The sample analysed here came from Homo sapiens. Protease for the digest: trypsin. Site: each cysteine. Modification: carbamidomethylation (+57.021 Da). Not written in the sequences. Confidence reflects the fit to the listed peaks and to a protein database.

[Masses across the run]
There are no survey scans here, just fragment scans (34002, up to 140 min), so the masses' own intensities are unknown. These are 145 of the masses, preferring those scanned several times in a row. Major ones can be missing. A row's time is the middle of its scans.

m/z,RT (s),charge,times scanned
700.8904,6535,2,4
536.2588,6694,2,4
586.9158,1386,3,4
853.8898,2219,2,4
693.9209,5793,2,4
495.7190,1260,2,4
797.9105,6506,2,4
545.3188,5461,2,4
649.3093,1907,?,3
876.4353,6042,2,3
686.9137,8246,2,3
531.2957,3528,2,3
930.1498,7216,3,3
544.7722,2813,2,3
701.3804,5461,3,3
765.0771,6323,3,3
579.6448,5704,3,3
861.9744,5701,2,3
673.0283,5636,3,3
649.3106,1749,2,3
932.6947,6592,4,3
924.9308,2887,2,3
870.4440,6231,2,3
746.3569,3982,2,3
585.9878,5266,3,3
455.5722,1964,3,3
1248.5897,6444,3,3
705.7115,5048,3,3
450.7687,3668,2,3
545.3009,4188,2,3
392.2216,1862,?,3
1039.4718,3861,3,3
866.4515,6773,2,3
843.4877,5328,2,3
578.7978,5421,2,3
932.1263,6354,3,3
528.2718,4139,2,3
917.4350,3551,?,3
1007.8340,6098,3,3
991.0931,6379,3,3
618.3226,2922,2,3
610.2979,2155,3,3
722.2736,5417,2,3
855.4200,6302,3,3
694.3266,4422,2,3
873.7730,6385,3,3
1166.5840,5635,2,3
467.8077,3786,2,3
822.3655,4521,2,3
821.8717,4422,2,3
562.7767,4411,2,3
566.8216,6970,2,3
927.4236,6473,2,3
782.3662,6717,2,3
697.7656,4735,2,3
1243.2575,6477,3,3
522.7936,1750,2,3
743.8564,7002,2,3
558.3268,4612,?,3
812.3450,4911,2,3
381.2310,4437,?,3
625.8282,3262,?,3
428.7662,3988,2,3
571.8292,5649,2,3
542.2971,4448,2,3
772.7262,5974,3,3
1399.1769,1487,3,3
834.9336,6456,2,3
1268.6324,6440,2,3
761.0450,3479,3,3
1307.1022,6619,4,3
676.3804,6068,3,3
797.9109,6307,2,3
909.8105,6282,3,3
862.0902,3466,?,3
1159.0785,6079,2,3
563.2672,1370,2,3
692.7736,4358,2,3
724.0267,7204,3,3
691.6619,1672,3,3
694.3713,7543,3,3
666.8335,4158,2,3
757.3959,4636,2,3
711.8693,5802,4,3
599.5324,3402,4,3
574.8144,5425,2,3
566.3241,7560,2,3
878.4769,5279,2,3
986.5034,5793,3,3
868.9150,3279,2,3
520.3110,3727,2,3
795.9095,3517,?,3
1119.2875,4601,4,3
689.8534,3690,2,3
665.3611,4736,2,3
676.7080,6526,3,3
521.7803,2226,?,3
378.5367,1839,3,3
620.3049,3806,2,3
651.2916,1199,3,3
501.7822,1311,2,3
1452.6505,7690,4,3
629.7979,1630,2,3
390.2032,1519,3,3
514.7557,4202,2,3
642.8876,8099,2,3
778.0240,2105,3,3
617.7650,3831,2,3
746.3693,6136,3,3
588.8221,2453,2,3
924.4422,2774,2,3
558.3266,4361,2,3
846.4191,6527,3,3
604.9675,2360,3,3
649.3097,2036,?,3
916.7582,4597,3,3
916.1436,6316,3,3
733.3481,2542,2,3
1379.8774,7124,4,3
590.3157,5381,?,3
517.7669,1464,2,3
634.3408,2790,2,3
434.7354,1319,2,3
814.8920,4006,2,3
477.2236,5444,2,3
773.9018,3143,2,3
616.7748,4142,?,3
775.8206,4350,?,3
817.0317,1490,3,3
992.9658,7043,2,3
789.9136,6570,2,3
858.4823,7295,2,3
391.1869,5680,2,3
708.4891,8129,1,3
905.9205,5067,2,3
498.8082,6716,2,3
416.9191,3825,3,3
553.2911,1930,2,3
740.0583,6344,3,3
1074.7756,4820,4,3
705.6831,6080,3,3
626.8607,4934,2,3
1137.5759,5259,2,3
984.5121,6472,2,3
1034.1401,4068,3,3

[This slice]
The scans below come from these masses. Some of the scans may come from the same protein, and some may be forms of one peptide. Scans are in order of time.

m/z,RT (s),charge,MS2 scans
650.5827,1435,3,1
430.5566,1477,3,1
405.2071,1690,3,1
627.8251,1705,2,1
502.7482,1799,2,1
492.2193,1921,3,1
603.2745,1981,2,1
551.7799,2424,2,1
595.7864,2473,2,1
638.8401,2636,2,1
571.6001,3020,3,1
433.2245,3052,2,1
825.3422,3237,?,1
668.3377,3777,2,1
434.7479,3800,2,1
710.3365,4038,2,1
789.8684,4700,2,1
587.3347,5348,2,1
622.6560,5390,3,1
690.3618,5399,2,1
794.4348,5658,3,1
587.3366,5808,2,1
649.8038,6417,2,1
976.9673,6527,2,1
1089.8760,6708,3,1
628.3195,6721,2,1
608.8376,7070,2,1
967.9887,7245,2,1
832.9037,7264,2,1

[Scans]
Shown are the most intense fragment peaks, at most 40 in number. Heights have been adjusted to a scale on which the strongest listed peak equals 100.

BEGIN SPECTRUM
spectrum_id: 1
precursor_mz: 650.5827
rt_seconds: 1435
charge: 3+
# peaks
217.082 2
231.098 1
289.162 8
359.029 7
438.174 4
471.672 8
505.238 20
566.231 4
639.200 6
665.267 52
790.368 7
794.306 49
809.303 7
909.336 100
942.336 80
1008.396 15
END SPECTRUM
Assignments:
m/z 217.08: internal TD
m/z 289.16: y2
m/z 438.17: b5
m/z 471.67: b9 2+
m/z 505.24: y4
m/z 566.23: b6
m/z 665.27: y5
m/z 794.31: y6
m/z 809.30: b8-H2O
m/z 909.34: y7
m/z 942.34: b9
m/z 1008.40: y8
Possible peptides:
#1 AGDGHQCTDVDECSENR (prob. 0.99)

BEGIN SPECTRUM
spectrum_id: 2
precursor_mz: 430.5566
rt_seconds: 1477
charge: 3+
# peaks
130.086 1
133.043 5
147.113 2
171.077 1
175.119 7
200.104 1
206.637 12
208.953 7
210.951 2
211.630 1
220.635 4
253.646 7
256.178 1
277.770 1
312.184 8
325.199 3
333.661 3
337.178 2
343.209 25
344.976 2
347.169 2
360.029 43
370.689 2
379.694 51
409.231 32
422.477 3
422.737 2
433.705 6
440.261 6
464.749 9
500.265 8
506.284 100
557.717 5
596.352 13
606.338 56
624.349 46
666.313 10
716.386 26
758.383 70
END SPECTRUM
Assignments:
m/z 133.04: C(cam) immonium
m/z 175.12: y1
m/z 211.63: b4-H2O 2+
m/z 220.64: b4 2+
m/z 253.65: y4 2+
m/z 256.18: b2
m/z 325.20: b3-H2O
m/z 333.66: y5 2+
m/z 343.21: b3
m/z 409.23: y3
m/z 440.26: b4
m/z 506.28: y4
m/z 596.35: a6
m/z 606.34: b6-H2O
m/z 624.35: b6
m/z 666.31: y5
Possible peptides:
#1 RVSPPSCPPHR (prob. 0.99)

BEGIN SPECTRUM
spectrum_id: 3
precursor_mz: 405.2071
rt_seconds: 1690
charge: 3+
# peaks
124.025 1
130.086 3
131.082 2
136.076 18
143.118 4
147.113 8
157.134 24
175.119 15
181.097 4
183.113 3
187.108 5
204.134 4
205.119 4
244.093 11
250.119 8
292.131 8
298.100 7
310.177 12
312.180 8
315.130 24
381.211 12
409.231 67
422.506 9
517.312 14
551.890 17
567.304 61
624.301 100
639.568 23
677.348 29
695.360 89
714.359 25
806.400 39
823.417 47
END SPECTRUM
Assignments:
m/z 136.08: Y immonium
m/z 175.12: y1
m/z 205.12: y3 2+
m/z 292.13: internal YQ
m/z 312.18: y2
m/z 409.23: y3
m/z 567.30: y5
m/z 677.35: y6-H2O
m/z 695.36: y6
m/z 823.42: y7
Possible peptides:
#1 INYQQGTPHR (prob. 0.99)

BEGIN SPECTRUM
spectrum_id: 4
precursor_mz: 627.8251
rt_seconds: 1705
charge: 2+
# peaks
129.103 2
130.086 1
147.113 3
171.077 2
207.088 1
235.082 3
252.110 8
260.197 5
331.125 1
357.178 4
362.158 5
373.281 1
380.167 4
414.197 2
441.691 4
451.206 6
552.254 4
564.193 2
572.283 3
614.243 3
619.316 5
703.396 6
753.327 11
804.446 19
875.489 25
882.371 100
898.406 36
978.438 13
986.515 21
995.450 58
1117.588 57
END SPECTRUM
Assignments:
m/z 129.10: y1-H2O
m/z 130.09: y1-NH3
m/z 147.11: y1
m/z 235.08: b2-NH3
m/z 252.11: b2
m/z 260.20: y2
m/z 331.13: internal SNE
m/z 357.18: internal NEI
m/z 362.16: b3-H2O
m/z 373.28: y3
m/z 380.17: b3
m/z 441.69: b8 2+
m/z 451.21: b4
m/z 552.25: b5
m/z 619.32: p-NH3 2+
m/z 703.40: y6
m/z 753.33: b7
m/z 804.45: y7
m/z 875.49: y8
m/z 882.37: b8
m/z 978.44: b9-NH3
m/z 986.52: y9-NH3
m/z 995.45: b9
m/z 1117.59: y10
Possible peptides:
#1 HNQATSNEIIK (prob. 0.99)

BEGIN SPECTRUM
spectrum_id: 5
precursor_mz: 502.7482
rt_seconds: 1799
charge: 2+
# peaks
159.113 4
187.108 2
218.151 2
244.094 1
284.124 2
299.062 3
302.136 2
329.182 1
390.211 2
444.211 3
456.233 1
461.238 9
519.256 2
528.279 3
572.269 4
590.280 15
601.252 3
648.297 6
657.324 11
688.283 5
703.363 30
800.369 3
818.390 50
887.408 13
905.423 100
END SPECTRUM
Assignments:
m/z 159.11: a2
m/z 187.11: b2
m/z 218.15: y2
m/z 244.09: internal EN
m/z 284.12: b3-H2O
m/z 302.14: b3
m/z 329.18: y3-H2O
m/z 444.21: y4-NH3
m/z 461.24: y4
m/z 572.27: y5-H2O
m/z 590.28: y5
m/z 703.36: y6
m/z 818.39: y7
m/z 887.41: y8-H2O
m/z 905.42: y8
Possible peptides:
#1 VSDLENEAK (prob. 0.99)

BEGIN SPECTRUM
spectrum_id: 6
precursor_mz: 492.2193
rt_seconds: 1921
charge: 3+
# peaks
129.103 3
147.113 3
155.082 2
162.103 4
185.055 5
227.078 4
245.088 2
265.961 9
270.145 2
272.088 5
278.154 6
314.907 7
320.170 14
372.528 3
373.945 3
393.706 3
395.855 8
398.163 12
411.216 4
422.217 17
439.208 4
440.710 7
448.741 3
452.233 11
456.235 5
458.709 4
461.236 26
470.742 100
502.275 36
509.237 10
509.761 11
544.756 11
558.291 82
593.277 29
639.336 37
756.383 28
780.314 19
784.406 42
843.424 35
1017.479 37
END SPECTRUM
Assignments:
m/z 129.10: y1-H2O
m/z 147.11: y1
m/z 185.06: b2-H2O
m/z 270.15: internal PAT
m/z 272.09: b3-H2O
m/z 278.15: y2
m/z 395.86: y10 3+
m/z 458.71: y7 2+
m/z 509.24: y8 2+
m/z 544.76: y9 2+
m/z 593.28: y10 2+
m/z 756.38: y6
m/z 1017.48: y8
Possible peptides:
#1 DSSPATCHNNIMK (prob. 0.99)

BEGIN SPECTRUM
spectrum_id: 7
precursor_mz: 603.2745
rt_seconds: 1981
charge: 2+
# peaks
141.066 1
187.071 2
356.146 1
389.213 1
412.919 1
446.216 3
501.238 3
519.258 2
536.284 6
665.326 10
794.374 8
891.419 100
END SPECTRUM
Assignments:
m/z 187.07: b2
m/z 356.15: internal PEE
m/z 389.21: y3
m/z 446.22: y7 2+
m/z 501.24: y8-H2O 2+
m/z 519.26: y4-NH3
m/z 536.28: y4
m/z 665.33: y5
m/z 794.37: y6
m/z 891.42: y7
Possible peptides:
#1 ADQPEEFNQK (prob. 0.99)

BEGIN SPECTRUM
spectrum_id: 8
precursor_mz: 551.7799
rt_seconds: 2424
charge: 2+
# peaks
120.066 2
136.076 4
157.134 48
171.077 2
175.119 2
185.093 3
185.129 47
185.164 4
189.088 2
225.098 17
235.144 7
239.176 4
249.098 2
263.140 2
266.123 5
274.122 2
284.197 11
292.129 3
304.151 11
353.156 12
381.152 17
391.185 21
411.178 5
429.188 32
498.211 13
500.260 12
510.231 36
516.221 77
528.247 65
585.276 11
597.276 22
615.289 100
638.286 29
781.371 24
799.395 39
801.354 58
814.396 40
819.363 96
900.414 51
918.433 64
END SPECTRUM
Assignments:
m/z 120.07: y1
m/z 136.08: Y immonium
m/z 157.13: a2
m/z 185.09: internal SP
m/z 185.13: b2
m/z 189.09: y2-H2O
m/z 225.10: internal HS
m/z 235.14: internal VY-CO
m/z 263.14: internal VY
m/z 266.12: internal QH
m/z 284.20: b3
m/z 292.13: internal YQ
m/z 304.15: y3
m/z 353.16: internal QHS
m/z 391.19: y4
m/z 429.19: internal YQH
m/z 510.23: y5-H2O
m/z 516.22: internal YQHS
m/z 528.25: y5
m/z 638.29: y6-H2O
m/z 801.35: y7-H2O
m/z 819.36: y7
m/z 900.41: y8-H2O
m/z 918.43: y8
Possible peptides:
#1 ALVYQHSPST (prob. 0.99)

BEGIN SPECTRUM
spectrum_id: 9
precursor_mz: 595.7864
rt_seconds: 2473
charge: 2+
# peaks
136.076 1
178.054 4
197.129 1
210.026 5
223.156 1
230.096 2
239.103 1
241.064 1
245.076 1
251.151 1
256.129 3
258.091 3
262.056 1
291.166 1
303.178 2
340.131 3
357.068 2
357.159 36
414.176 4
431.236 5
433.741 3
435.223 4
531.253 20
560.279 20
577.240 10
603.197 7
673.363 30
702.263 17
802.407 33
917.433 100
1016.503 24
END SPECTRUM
Assignments:
m/z 245.08: internal DE
m/z 256.13: b3-H2O
m/z 303.18: y2
m/z 431.24: y3
m/z 560.28: y4
m/z 673.36: y5
m/z 802.41: y6
m/z 917.43: y7
m/z 1016.50: y8
Possible peptides:
#1 SSVDELEQQR (prob. 0.99)

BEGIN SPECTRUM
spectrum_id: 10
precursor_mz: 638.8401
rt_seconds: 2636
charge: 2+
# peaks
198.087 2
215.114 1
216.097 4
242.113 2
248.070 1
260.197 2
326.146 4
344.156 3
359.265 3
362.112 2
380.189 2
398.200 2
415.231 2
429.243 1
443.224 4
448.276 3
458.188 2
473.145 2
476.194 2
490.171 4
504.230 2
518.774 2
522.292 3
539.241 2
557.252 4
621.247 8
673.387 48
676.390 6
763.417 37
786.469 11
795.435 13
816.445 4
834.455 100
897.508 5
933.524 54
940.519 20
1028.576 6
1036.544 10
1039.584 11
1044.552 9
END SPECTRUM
Assignments:
m/z 198.09: b3-H2O
m/z 216.10: b3
m/z 260.20: y2
m/z 326.15: b4-H2O
m/z 344.16: b4
m/z 359.27: y3
m/z 415.23: a5
m/z 443.22: b5
m/z 522.29: y10-H2O 2+
m/z 676.39: y6
m/z 763.42: y7
m/z 816.45: y8-H2O
m/z 834.46: y8
m/z 933.52: y9
m/z 1044.55: y10-NH3
Possible peptides:
#1 AGSQVASTSEVLK (prob. 0.99)

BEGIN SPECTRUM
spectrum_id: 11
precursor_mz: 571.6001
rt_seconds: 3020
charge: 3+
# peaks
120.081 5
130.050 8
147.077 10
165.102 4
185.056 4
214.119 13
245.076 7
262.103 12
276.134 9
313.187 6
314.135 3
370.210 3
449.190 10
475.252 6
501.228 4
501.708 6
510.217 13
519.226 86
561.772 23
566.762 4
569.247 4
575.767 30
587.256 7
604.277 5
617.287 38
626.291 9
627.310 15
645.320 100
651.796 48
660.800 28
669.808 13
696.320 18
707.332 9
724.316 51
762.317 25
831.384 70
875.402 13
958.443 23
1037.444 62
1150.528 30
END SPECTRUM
Assignments:
m/z 120.08: F immonium
m/z 130.05: y1-NH3
m/z 147.08: y1
m/z 245.08: y2-NH3
m/z 262.10: y2
m/z 276.13: b2
m/z 314.14: internal PTD
m/z 449.19: internal SSHH
m/z 510.22: b9-H2O 2+
m/z 519.23: b9 2+
m/z 566.76: b10-H2O 2+
m/z 569.25: b5-H2O
m/z 575.77: b10 2+
m/z 587.26: b5
m/z 617.29: b11-H2O 2+
m/z 626.29: b11 2+
m/z 660.80: b12-H2O 2+
m/z 669.81: b12 2+
m/z 696.32: a6
m/z 724.32: b6
m/z 875.40: y8-NH3
m/z 1037.44: b9
m/z 1150.53: b10
Possible peptides:
#1 FQSSHHPTDITSLDQ (prob. 0.99)

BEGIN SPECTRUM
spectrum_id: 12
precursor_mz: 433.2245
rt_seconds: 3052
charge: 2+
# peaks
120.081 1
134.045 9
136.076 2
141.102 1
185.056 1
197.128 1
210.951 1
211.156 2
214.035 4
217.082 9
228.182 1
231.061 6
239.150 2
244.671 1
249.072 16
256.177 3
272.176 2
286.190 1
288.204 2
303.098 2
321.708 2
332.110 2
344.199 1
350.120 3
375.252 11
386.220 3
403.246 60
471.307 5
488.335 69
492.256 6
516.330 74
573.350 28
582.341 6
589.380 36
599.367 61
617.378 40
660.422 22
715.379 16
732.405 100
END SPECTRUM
Assignments:
m/z 120.08: F immonium
m/z 134.05: y1
m/z 217.08: internal TD
m/z 228.18: a2
m/z 231.06: y2-H2O
m/z 239.15: b2-NH3
m/z 249.07: y2
m/z 256.18: b2
m/z 332.11: y3-H2O
m/z 350.12: y3
m/z 375.25: a3
m/z 386.22: b3-NH3
m/z 403.25: b3
m/z 488.34: a4
m/z 516.33: b4
m/z 589.38: a5
m/z 599.37: b5-H2O
m/z 617.38: b5
m/z 715.38: b6-NH3
m/z 732.41: b6
Possible peptides:
#1 RVFITDD (prob. 0.98)

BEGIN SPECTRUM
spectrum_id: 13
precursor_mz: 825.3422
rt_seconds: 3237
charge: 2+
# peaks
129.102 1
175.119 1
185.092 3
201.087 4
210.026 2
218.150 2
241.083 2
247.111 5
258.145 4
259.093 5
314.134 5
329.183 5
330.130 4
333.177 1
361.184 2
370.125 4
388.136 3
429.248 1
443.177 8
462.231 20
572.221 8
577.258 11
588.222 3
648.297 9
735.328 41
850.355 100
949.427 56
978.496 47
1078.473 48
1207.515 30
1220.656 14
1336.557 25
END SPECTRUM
Assignments:
m/z 175.12: y1
m/z 185.09: b2
m/z 201.09: internal AE
m/z 241.08: internal EE-H2O
m/z 259.09: internal EE
m/z 314.13: b3
m/z 330.13: internal AEE
m/z 361.18: y3
m/z 370.13: internal EEE-H2O
m/z 388.14: internal EEE
m/z 443.18: b4
m/z 462.23: y4
m/z 572.22: b5
m/z 577.26: y5
m/z 648.30: y6
m/z 735.33: y7
m/z 850.36: y8
m/z 949.43: y9
m/z 1078.47: y10
m/z 1207.52: y11
m/z 1336.56: y12
Possible peptides:
#1 [Acetyl]-AAEEEEVDSADTGER (prob. 0.99)

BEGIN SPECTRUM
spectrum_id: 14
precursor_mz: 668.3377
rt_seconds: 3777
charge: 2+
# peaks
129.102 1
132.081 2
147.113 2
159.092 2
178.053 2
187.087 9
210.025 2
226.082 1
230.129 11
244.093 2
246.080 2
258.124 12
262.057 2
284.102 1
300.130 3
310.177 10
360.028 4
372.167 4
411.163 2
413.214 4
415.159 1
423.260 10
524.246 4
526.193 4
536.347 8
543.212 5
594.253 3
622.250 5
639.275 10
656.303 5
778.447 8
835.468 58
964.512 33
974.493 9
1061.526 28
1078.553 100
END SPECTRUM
Assignments:
m/z 129.10: y1-H2O
m/z 147.11: y1
m/z 159.09: W immonium
m/z 226.08: internal NE-H2O
m/z 230.13: a2
m/z 244.09: internal NE
m/z 258.12: b2
m/z 300.13: internal GNQ
m/z 310.18: y2
m/z 372.17: b3
m/z 413.21: internal GNQI
m/z 415.16: internal NEGN
m/z 423.26: y3
m/z 536.35: y4
m/z 778.45: y6
m/z 835.47: y7
m/z 964.51: y8
m/z 1061.53: y9-NH3
m/z 1078.55: y9
Possible peptides:
#1 AWNEGNQIIYK (prob. 0.99)

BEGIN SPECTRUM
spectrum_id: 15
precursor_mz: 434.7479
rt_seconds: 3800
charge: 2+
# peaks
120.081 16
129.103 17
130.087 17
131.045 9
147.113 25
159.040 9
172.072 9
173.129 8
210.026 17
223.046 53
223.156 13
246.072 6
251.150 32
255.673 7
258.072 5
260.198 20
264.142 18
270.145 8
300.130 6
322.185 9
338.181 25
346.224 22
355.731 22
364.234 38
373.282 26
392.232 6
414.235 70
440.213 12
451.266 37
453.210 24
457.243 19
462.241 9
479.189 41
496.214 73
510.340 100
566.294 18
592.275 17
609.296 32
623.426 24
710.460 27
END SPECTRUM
Assignments:
m/z 129.10: y1-H2O
m/z 130.09: y1-NH3
m/z 131.05: a1
m/z 147.11: y1
m/z 159.04: b1
m/z 223.16: internal LH-CO
m/z 246.07: b2
m/z 251.15: internal LH
m/z 255.67: y4 2+
m/z 260.20: y2
m/z 338.18: internal SLH
m/z 355.73: y6 2+
m/z 364.23: internal LHL
m/z 373.28: y3
m/z 451.27: internal SLHL
m/z 496.21: b4
m/z 510.34: y4
m/z 609.30: b5
m/z 623.43: y5
m/z 710.46: y6
Possible peptides:
#1 [Carbamyl]-DSLHLLK (prob. 0.85)

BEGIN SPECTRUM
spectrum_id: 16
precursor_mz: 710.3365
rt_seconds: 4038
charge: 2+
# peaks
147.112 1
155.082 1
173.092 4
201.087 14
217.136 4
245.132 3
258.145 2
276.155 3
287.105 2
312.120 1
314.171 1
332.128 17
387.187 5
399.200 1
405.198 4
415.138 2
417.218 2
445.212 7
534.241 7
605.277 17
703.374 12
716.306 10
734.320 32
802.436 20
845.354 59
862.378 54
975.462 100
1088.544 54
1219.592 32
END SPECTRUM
Assignments:
m/z 147.11: y1
m/z 173.09: a2
m/z 201.09: b2
m/z 217.14: internal ML-CO
m/z 245.13: internal ML
m/z 258.15: y2-H2O
m/z 276.16: y2
m/z 332.13: b3
m/z 387.19: y3-H2O
m/z 405.20: y3
m/z 417.22: a4
m/z 445.21: b4
m/z 534.24: y4
m/z 605.28: y5
m/z 716.31: y6-H2O
m/z 734.32: y6
m/z 845.35: y7-NH3
m/z 862.38: y7
m/z 975.46: y8
m/z 1088.54: y9
m/z 1219.59: y10
Possible peptides:
#1 AEMLLQEAEEEK (prob. 0.99)

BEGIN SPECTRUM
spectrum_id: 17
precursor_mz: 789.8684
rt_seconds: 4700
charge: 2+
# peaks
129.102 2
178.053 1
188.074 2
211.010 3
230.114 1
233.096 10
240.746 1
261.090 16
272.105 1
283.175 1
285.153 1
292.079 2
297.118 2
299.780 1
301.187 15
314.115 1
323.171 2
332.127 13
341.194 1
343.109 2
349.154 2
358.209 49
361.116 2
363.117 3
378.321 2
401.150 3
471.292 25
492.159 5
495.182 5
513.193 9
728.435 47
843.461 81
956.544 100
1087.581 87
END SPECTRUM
Assignments:
m/z 129.10: y1-H2O
m/z 233.10: a2
m/z 261.09: b2
m/z 283.18: y3-H2O
m/z 292.08: internal CM
m/z 301.19: y3
m/z 314.12: b3-H2O
m/z 332.13: b3
m/z 343.11: internal EAC-H2O
m/z 358.21: y4
m/z 361.12: internal EAC
m/z 363.12: internal ACM
m/z 471.29: y5
m/z 492.16: b4
m/z 728.44: y8
m/z 843.46: y9
m/z 956.54: y10
m/z 1087.58: y11
Possible peptides:
#1 MEACMLN[Deamidated]GTVIGPGK (prob. 0.99)

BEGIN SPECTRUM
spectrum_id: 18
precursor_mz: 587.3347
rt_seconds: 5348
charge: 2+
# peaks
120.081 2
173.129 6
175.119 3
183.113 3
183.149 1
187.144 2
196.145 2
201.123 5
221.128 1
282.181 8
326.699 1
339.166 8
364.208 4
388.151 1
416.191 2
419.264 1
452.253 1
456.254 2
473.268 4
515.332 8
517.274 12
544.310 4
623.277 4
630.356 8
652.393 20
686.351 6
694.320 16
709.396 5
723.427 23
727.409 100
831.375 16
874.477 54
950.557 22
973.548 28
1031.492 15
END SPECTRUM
Assignments:
m/z 120.08: F immonium
m/z 173.13: a2
m/z 175.12: y1
m/z 183.11: b2-H2O
m/z 201.12: b2
m/z 282.18: b3-H2O
m/z 364.21: y7 2+
m/z 517.27: y5
m/z 544.31: b5
m/z 630.36: y6
m/z 709.40: y7-H2O
m/z 727.41: y7
m/z 874.48: y8
m/z 973.55: y9
Possible peptides:
#1 VTVFPIGIGDR (prob. 0.99)

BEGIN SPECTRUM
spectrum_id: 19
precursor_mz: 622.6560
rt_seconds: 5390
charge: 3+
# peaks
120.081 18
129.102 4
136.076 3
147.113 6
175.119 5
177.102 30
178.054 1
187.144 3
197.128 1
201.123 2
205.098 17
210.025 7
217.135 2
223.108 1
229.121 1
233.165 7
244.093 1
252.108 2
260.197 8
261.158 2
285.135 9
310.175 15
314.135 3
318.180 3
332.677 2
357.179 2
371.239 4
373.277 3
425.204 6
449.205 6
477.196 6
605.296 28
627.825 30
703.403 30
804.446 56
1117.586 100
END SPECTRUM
Compared with scan 4, this peptide measures about 611.31 Da heavier. The peaks in common include scan 4's y1, y2, y3, y6, y7 and y10.
Assignments:
m/z 120.08: F immonium
m/z 129.10: y1-H2O
m/z 147.11: y1
m/z 177.10: a2
m/z 187.14: y3 2+
m/z 205.10: b2
m/z 233.17: internal FL-CO
m/z 244.09: internal NE
m/z 252.11: internal HN
m/z 260.20: y2
m/z 261.16: internal FL
m/z 285.14: internal FH
m/z 318.18: b3
m/z 357.18: internal NEI
m/z 373.28: y3
m/z 627.83: y11 2+
m/z 703.40: y6
m/z 804.45: y7
m/z 1117.59: y10
Possible peptides:
#1 GFLFFHNQATSNEIIK (prob. 0.99)

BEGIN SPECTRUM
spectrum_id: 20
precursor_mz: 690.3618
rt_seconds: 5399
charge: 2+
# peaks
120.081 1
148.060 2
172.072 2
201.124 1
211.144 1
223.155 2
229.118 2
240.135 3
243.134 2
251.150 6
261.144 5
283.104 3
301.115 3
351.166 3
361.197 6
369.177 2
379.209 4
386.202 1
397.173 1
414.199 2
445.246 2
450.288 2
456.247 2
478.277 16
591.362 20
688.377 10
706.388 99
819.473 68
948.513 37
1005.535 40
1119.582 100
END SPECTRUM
Assignments:
m/z 148.06: y1
m/z 172.07: internal GN
m/z 201.12: internal LD-CO
m/z 223.16: a2
m/z 229.12: internal LD
m/z 243.13: y2-H2O
m/z 251.15: b2
m/z 261.14: y2
m/z 283.10: internal EGN-H2O
m/z 301.12: internal EGN
m/z 361.20: b3-H2O
m/z 379.21: b3
m/z 414.20: y4-H2O
m/z 456.25: internal QVLD
m/z 478.28: b4
m/z 591.36: b5
m/z 688.38: b6-H2O
m/z 706.39: b6
m/z 819.47: b7
m/z 948.51: b8
m/z 1005.54: b9
m/z 1119.58: b10
Possible peptides:
#1 HLQVLDIEGNLE (prob. 0.99)

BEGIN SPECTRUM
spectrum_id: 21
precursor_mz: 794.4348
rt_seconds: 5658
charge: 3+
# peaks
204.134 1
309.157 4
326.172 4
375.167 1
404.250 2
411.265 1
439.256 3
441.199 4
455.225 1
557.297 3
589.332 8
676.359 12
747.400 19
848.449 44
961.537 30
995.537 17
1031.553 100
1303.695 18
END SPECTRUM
Assignments:
m/z 204.13: y2
m/z 326.17: b3
m/z 404.25: y4
m/z 439.26: b4
m/z 557.30: internal PTSGIT
m/z 589.33: y6
m/z 676.36: y7
m/z 747.40: y8
m/z 848.45: y9
m/z 961.54: y10
m/z 995.54: b10
m/z 1303.70: b14-H2O
Possible peptides:
#1 LDPLPTSGITPGATVLTASGQTVGK (prob. 0.90)

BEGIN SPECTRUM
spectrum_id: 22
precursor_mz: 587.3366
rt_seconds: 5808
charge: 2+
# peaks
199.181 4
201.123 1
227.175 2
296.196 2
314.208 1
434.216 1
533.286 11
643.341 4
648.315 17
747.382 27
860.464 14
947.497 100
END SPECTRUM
Assignments:
m/z 199.18: a2
m/z 201.12: internal LS
m/z 227.18: b2
m/z 296.20: b3-H2O
m/z 314.21: b3
m/z 434.22: y3
m/z 533.29: y4
m/z 648.32: y5
m/z 747.38: y6
m/z 860.46: y7
m/z 947.50: y8
Possible peptides:
#1 LLSLVDVMQR (prob. 0.99)

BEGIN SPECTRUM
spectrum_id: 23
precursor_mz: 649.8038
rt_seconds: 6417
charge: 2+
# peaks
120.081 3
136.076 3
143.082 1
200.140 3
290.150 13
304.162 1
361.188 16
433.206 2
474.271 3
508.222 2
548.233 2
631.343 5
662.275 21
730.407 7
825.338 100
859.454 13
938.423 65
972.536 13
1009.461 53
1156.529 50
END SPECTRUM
Assignments:
m/z 120.08: F immonium
m/z 136.08: Y immonium
m/z 143.08: b1
m/z 290.15: b2
m/z 304.16: y2
m/z 361.19: b3
m/z 433.21: y3
m/z 474.27: b4
m/z 548.23: y4
m/z 662.28: y5
m/z 825.34: y6
m/z 938.42: y7
m/z 1009.46: y8
m/z 1156.53: y9
Possible peptides:
#1 [Carbamyl]-VFALYNDEER (prob. 0.80)

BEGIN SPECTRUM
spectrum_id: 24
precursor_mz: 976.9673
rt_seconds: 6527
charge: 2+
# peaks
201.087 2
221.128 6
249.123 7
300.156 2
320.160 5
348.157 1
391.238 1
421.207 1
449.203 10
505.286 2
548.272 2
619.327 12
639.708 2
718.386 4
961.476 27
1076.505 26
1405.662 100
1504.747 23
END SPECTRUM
Assignments:
m/z 201.09: internal AE
m/z 221.13: a2
m/z 249.12: b2
m/z 300.16: internal AEV
m/z 320.16: b3
m/z 348.16: internal FAE
m/z 391.24: y3
m/z 421.21: a4
m/z 449.20: b4
m/z 505.29: y4
m/z 548.27: b5
m/z 619.33: y5
m/z 718.39: y6
m/z 961.48: y8
m/z 1076.51: y9
m/z 1405.66: y12
m/z 1504.75: y13
Possible peptides:
#1 TFAEVTDLDNEVNNMLK (prob. 0.99)

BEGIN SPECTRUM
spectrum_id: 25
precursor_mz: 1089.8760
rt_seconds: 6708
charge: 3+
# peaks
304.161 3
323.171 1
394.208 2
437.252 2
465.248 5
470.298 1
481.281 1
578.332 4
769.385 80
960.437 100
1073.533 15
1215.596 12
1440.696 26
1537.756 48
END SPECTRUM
Assignments:
m/z 304.16: y2
m/z 323.17: internal PPGA
m/z 394.21: internal PPGAA
m/z 465.25: internal PPGAAA
m/z 470.30: b5
m/z 769.39: y17 2+
m/z 960.44: y10
m/z 1073.53: y11
m/z 1215.60: y13
m/z 1440.70: y16
m/z 1537.76: y17
Possible peptides:
#1 LGSVLLQMTNN[Deamidated]TGAELSPPGAAALPGVSGSGDER (prob. 0.25)
#2 LGSVLLQMTN[Deamidated]NTGAELSPPGAAALPGVSGSGDER (prob. 0.25)
#3 LGSVLLQ[Deamidated]MTNNTGAELSPPGAAALPGVSGSGDER (prob. 0.05)

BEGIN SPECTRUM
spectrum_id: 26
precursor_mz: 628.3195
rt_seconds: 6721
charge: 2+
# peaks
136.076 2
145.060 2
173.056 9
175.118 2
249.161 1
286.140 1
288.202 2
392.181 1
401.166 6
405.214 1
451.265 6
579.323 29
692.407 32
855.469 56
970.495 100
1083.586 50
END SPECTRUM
Assignments:
m/z 136.08: Y immonium
m/z 145.06: a1
m/z 173.06: b1
m/z 175.12: y1
m/z 286.14: b2
m/z 288.20: y2
m/z 392.18: internal IDY
m/z 401.17: b3
m/z 405.21: internal YIQ
m/z 451.27: y3
m/z 579.32: y4
m/z 692.41: y5
m/z 855.47: y6
m/z 970.50: y7
m/z 1083.59: y8
Possible peptides:
#1 [Carbamyl]-EIDYIQYLR (prob. 0.90)

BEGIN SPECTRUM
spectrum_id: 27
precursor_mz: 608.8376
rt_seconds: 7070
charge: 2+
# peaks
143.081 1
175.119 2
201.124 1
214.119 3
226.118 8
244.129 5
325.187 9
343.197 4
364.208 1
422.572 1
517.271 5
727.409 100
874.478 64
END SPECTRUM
Compared with scan 18, this peptide measures about 43.01 Da heavier. Recurring here: that scan's y1, y5, y7, y7 2+ and y8. Moved by the same mass: that scan's b2 to 244.13.
Assignments:
m/z 143.08: b1
m/z 175.12: y1
m/z 201.12: internal TV
m/z 226.12: b2-H2O
m/z 244.13: b2
m/z 325.19: b3-H2O
m/z 343.20: b3
m/z 364.21: y7 2+
m/z 517.27: y5
m/z 727.41: y7
m/z 874.48: y8
Possible peptides:
#1 [Carbamyl]-VTVFPIGIGDR (prob. 0.85)

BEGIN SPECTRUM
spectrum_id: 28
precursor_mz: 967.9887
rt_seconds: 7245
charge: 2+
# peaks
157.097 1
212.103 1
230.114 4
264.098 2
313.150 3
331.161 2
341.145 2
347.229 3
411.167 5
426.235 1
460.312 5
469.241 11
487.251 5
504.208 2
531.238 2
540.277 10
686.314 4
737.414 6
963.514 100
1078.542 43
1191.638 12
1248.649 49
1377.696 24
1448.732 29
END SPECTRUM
Assignments:
m/z 157.10: b1
m/z 212.10: internal TQ-H2O
m/z 230.11: internal TQ
m/z 313.15: internal TQT-H2O
m/z 331.16: internal TQT
m/z 341.15: internal PEN
m/z 347.23: y3
m/z 460.31: y4
m/z 469.24: b4-H2O
m/z 487.25: b4
m/z 504.21: internal PENY
m/z 540.28: b5-H2O
m/z 737.41: y6
m/z 963.51: y8
m/z 1078.54: y9
m/z 1248.65: y11
m/z 1377.70: y12
m/z 1448.73: y13
Possible peptides:
#1 [Carbamyl]-ITQTAEGLDPENYLSIK (prob. 0.85)

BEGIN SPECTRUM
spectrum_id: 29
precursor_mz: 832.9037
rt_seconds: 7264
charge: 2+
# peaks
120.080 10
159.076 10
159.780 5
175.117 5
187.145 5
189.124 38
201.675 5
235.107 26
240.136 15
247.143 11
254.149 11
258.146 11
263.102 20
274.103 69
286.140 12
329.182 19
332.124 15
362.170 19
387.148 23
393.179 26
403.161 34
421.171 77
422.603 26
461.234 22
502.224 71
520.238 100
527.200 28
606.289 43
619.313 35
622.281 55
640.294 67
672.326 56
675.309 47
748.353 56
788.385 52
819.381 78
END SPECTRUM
Assignments:
m/z 120.08: F immonium
m/z 159.08: b2
m/z 189.12: y2
m/z 235.11: internal DF-CO
m/z 240.14: internal VGT-H2O
m/z 247.14: internal FV
m/z 258.15: internal VGT
m/z 263.10: internal DF
m/z 274.10: b3
m/z 286.14: internal IGD
m/z 329.18: y4-H2O
m/z 362.17: internal DFV
m/z 387.15: internal GDDV
m/z 393.18: a4
m/z 403.16: b4-H2O
m/z 421.17: b4
m/z 502.22: b5-H2O
m/z 520.24: b5
m/z 619.31: b6
m/z 748.35: b7
m/z 819.38: b8
Possible peptides:
#1 SADFVVEAIGDDVGTLG (prob. 0.99)

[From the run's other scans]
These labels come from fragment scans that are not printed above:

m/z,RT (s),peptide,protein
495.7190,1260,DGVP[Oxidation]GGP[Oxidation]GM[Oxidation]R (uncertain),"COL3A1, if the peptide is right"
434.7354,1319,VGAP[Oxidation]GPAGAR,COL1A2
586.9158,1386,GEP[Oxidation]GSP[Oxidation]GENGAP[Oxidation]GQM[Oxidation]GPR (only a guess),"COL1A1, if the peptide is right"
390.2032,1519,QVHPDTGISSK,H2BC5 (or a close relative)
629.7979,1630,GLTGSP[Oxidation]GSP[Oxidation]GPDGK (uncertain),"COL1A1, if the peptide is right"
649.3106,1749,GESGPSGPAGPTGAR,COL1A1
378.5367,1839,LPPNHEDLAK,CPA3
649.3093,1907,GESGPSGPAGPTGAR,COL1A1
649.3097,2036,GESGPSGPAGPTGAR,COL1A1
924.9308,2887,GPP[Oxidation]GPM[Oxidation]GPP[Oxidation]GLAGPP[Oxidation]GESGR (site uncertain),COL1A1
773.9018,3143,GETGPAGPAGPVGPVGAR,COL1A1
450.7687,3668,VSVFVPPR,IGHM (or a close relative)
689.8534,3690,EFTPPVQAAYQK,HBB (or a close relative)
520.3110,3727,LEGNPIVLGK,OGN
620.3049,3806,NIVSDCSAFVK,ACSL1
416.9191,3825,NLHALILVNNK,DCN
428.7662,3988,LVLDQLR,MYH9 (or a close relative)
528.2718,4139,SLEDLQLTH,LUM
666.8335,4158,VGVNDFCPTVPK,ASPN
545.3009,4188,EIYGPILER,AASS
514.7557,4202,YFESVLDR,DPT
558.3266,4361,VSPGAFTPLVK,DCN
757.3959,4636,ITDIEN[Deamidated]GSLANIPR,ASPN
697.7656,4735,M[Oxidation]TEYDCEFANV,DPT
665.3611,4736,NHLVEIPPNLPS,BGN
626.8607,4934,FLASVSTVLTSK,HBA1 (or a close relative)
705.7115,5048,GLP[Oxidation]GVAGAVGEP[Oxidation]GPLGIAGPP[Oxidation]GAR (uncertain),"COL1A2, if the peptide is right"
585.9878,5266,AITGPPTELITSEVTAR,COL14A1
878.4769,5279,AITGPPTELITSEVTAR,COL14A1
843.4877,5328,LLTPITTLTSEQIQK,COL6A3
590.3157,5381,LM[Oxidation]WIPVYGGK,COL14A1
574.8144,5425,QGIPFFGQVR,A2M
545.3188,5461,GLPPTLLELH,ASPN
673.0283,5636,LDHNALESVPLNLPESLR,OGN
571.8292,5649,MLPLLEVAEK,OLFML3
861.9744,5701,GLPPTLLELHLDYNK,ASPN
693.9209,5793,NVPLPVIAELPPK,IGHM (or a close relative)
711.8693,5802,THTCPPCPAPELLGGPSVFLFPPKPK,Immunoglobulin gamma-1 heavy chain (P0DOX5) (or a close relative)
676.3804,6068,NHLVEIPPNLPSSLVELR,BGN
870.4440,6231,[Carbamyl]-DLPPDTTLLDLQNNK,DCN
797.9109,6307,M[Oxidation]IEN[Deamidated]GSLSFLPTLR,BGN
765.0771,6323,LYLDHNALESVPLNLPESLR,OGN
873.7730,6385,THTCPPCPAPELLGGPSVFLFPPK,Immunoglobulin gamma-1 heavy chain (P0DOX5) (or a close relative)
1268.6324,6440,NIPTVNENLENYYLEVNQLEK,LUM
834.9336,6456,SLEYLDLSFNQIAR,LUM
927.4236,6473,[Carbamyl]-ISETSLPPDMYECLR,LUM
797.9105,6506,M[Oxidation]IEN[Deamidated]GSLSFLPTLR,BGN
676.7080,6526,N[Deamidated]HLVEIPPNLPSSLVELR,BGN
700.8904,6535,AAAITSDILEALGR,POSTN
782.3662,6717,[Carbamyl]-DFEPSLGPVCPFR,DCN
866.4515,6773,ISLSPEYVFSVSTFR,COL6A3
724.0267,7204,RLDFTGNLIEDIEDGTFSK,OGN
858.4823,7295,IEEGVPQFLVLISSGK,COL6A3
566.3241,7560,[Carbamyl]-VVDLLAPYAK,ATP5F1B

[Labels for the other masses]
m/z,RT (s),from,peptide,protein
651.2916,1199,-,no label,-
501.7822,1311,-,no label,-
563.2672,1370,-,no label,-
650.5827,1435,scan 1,AGDGHQCTDVDECSENR,NID2
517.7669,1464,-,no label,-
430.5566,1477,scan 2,RVSPPSCPPHR,VWF
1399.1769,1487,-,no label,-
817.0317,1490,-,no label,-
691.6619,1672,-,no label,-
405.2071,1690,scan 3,INYQQGTPHR,LXN
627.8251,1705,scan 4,HNQATSNEIIK,OLFML1
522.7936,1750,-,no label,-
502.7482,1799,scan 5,VSDLENEAK,LAMC1
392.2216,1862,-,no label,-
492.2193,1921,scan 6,DSSPATCHNNIMK,VWF
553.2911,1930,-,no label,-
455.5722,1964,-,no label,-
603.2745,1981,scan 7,ADQPEEFNQK,ABHD5
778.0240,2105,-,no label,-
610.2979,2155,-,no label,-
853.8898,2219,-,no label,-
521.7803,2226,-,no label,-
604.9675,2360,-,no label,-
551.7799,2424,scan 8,ALVYQHSPST,OLFML1
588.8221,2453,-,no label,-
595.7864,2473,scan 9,SSVDELEQQR,VWF
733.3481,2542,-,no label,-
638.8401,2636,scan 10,AGSQVASTSEVLK,VWF
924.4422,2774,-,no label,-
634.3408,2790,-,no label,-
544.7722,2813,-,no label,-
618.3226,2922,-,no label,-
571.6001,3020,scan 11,FQSSHHPTDITSLDQ,HSP90B1
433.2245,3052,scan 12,RVFITDD,HSP90B1
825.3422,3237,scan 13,[Acetyl]-AAEEEEVDSADTGER,ABHD5
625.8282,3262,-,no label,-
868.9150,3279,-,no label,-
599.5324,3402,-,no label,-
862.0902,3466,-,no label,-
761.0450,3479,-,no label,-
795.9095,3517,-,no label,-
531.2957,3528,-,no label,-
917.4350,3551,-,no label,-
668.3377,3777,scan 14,AWNEGNQIIYK,OLFML1
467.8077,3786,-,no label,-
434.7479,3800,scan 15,[Carbamyl]-DSLHLLK,EMILIN2
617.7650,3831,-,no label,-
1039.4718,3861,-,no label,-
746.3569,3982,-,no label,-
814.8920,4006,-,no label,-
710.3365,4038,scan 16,AEMLLQEAEEEK,OLFML1
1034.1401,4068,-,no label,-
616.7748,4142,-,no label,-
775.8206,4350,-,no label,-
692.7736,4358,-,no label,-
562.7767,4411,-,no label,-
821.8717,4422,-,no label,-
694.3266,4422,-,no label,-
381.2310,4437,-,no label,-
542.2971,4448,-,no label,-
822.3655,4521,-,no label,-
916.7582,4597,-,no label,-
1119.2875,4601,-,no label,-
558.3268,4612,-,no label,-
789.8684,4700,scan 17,MEACMLN[Deamidated]GTVIGPGK,VWF
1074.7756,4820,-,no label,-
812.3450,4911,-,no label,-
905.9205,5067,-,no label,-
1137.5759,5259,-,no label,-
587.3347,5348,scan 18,VTVFPIGIGDR,VWF
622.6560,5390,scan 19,GFLFFHNQATSNEIIK,OLFML1
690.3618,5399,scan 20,HLQVLDIEGNLE,PODN
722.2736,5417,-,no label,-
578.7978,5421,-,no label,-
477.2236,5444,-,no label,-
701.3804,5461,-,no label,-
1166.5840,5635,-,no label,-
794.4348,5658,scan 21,LDPLPTSGITPGATVLTASGQTVGK,IBA57
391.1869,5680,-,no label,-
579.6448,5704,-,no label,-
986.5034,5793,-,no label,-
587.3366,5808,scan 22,LLSLVDVMQR,VWF
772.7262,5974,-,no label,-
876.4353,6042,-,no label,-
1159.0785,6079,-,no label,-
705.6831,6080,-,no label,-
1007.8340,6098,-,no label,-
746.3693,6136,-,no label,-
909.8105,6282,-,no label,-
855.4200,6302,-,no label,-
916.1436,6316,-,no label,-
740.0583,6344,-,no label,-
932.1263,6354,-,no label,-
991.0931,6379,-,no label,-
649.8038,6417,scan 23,[Carbamyl]-VFALYNDEER (uncertain),"NID2, if the peptide is right"
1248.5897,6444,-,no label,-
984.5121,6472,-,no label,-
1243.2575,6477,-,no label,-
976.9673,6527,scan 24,TFAEVTDLDNEVNNMLK,LAMC1
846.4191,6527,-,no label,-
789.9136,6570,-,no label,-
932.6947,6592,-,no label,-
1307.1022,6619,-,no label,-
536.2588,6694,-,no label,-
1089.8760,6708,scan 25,LGSVLLQMTNN[Deamidated]TGAELSPPGAAALPGVSGSGDER (only a guess),"EMILIN2, if the peptide is right"
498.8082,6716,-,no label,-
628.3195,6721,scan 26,[Carbamyl]-EIDYIQYLR,OLFML1
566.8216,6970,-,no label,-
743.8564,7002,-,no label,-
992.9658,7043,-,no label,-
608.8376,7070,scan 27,[Carbamyl]-VTVFPIGIGDR,VWF
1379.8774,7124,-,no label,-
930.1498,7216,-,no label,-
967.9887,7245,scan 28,[Carbamyl]-ITQTAEGLDPENYLSIK,NID2
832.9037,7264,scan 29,SADFVVEAIGDDVGTLG,FLNA
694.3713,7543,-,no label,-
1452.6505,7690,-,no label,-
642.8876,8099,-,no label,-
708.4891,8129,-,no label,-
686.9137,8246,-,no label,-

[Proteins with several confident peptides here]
- Scans 1 and 28: 2 peptides of Nidogen-2 (NID2, Q14112). These scans cover residues 629-645 and 884-900 of its 1375 residues. Scan 23 may belong here too.
- Scans 2, 6, 9, 10, 17, 18, 22 and 27: 7 peptides of von Willebrand factor (VWF, P04275). These scans cover residues 1040-1052, 1350-1362, 1441-1450, 1754-1763, 1820-1830, 2369-2379 and 2579-2593 of its 2813 residues.
- Scans 4, 8, 14, 16, 19 and 26: 6 peptides of Olfactomedin-like protein 1 (OLFML1, Q6UWY5). These scans cover residues 98-106, 120-131, 223-238, 259-268 and 382-392 of its 402 residues.
- Scans 5 and 24: 2 peptides of Laminin subunit gamma-1 (LAMC1, P11047). These scans cover residues 1450-1466 and 1558-1566 of its 1609 residues.
- Scans 7 and 13: 2 peptides of 1-acylglycerol-3-phosphate O-acyltransferase ABHD5 (ABHD5, Q8WTS1). These scans cover residues 2-16 and 331-340 of its 349 residues.
- Scans 11 and 12: 2 peptides of Endoplasmin (HSP90B1, P14625). These scans cover residues 415-421 and 512-526 of its 803 residues.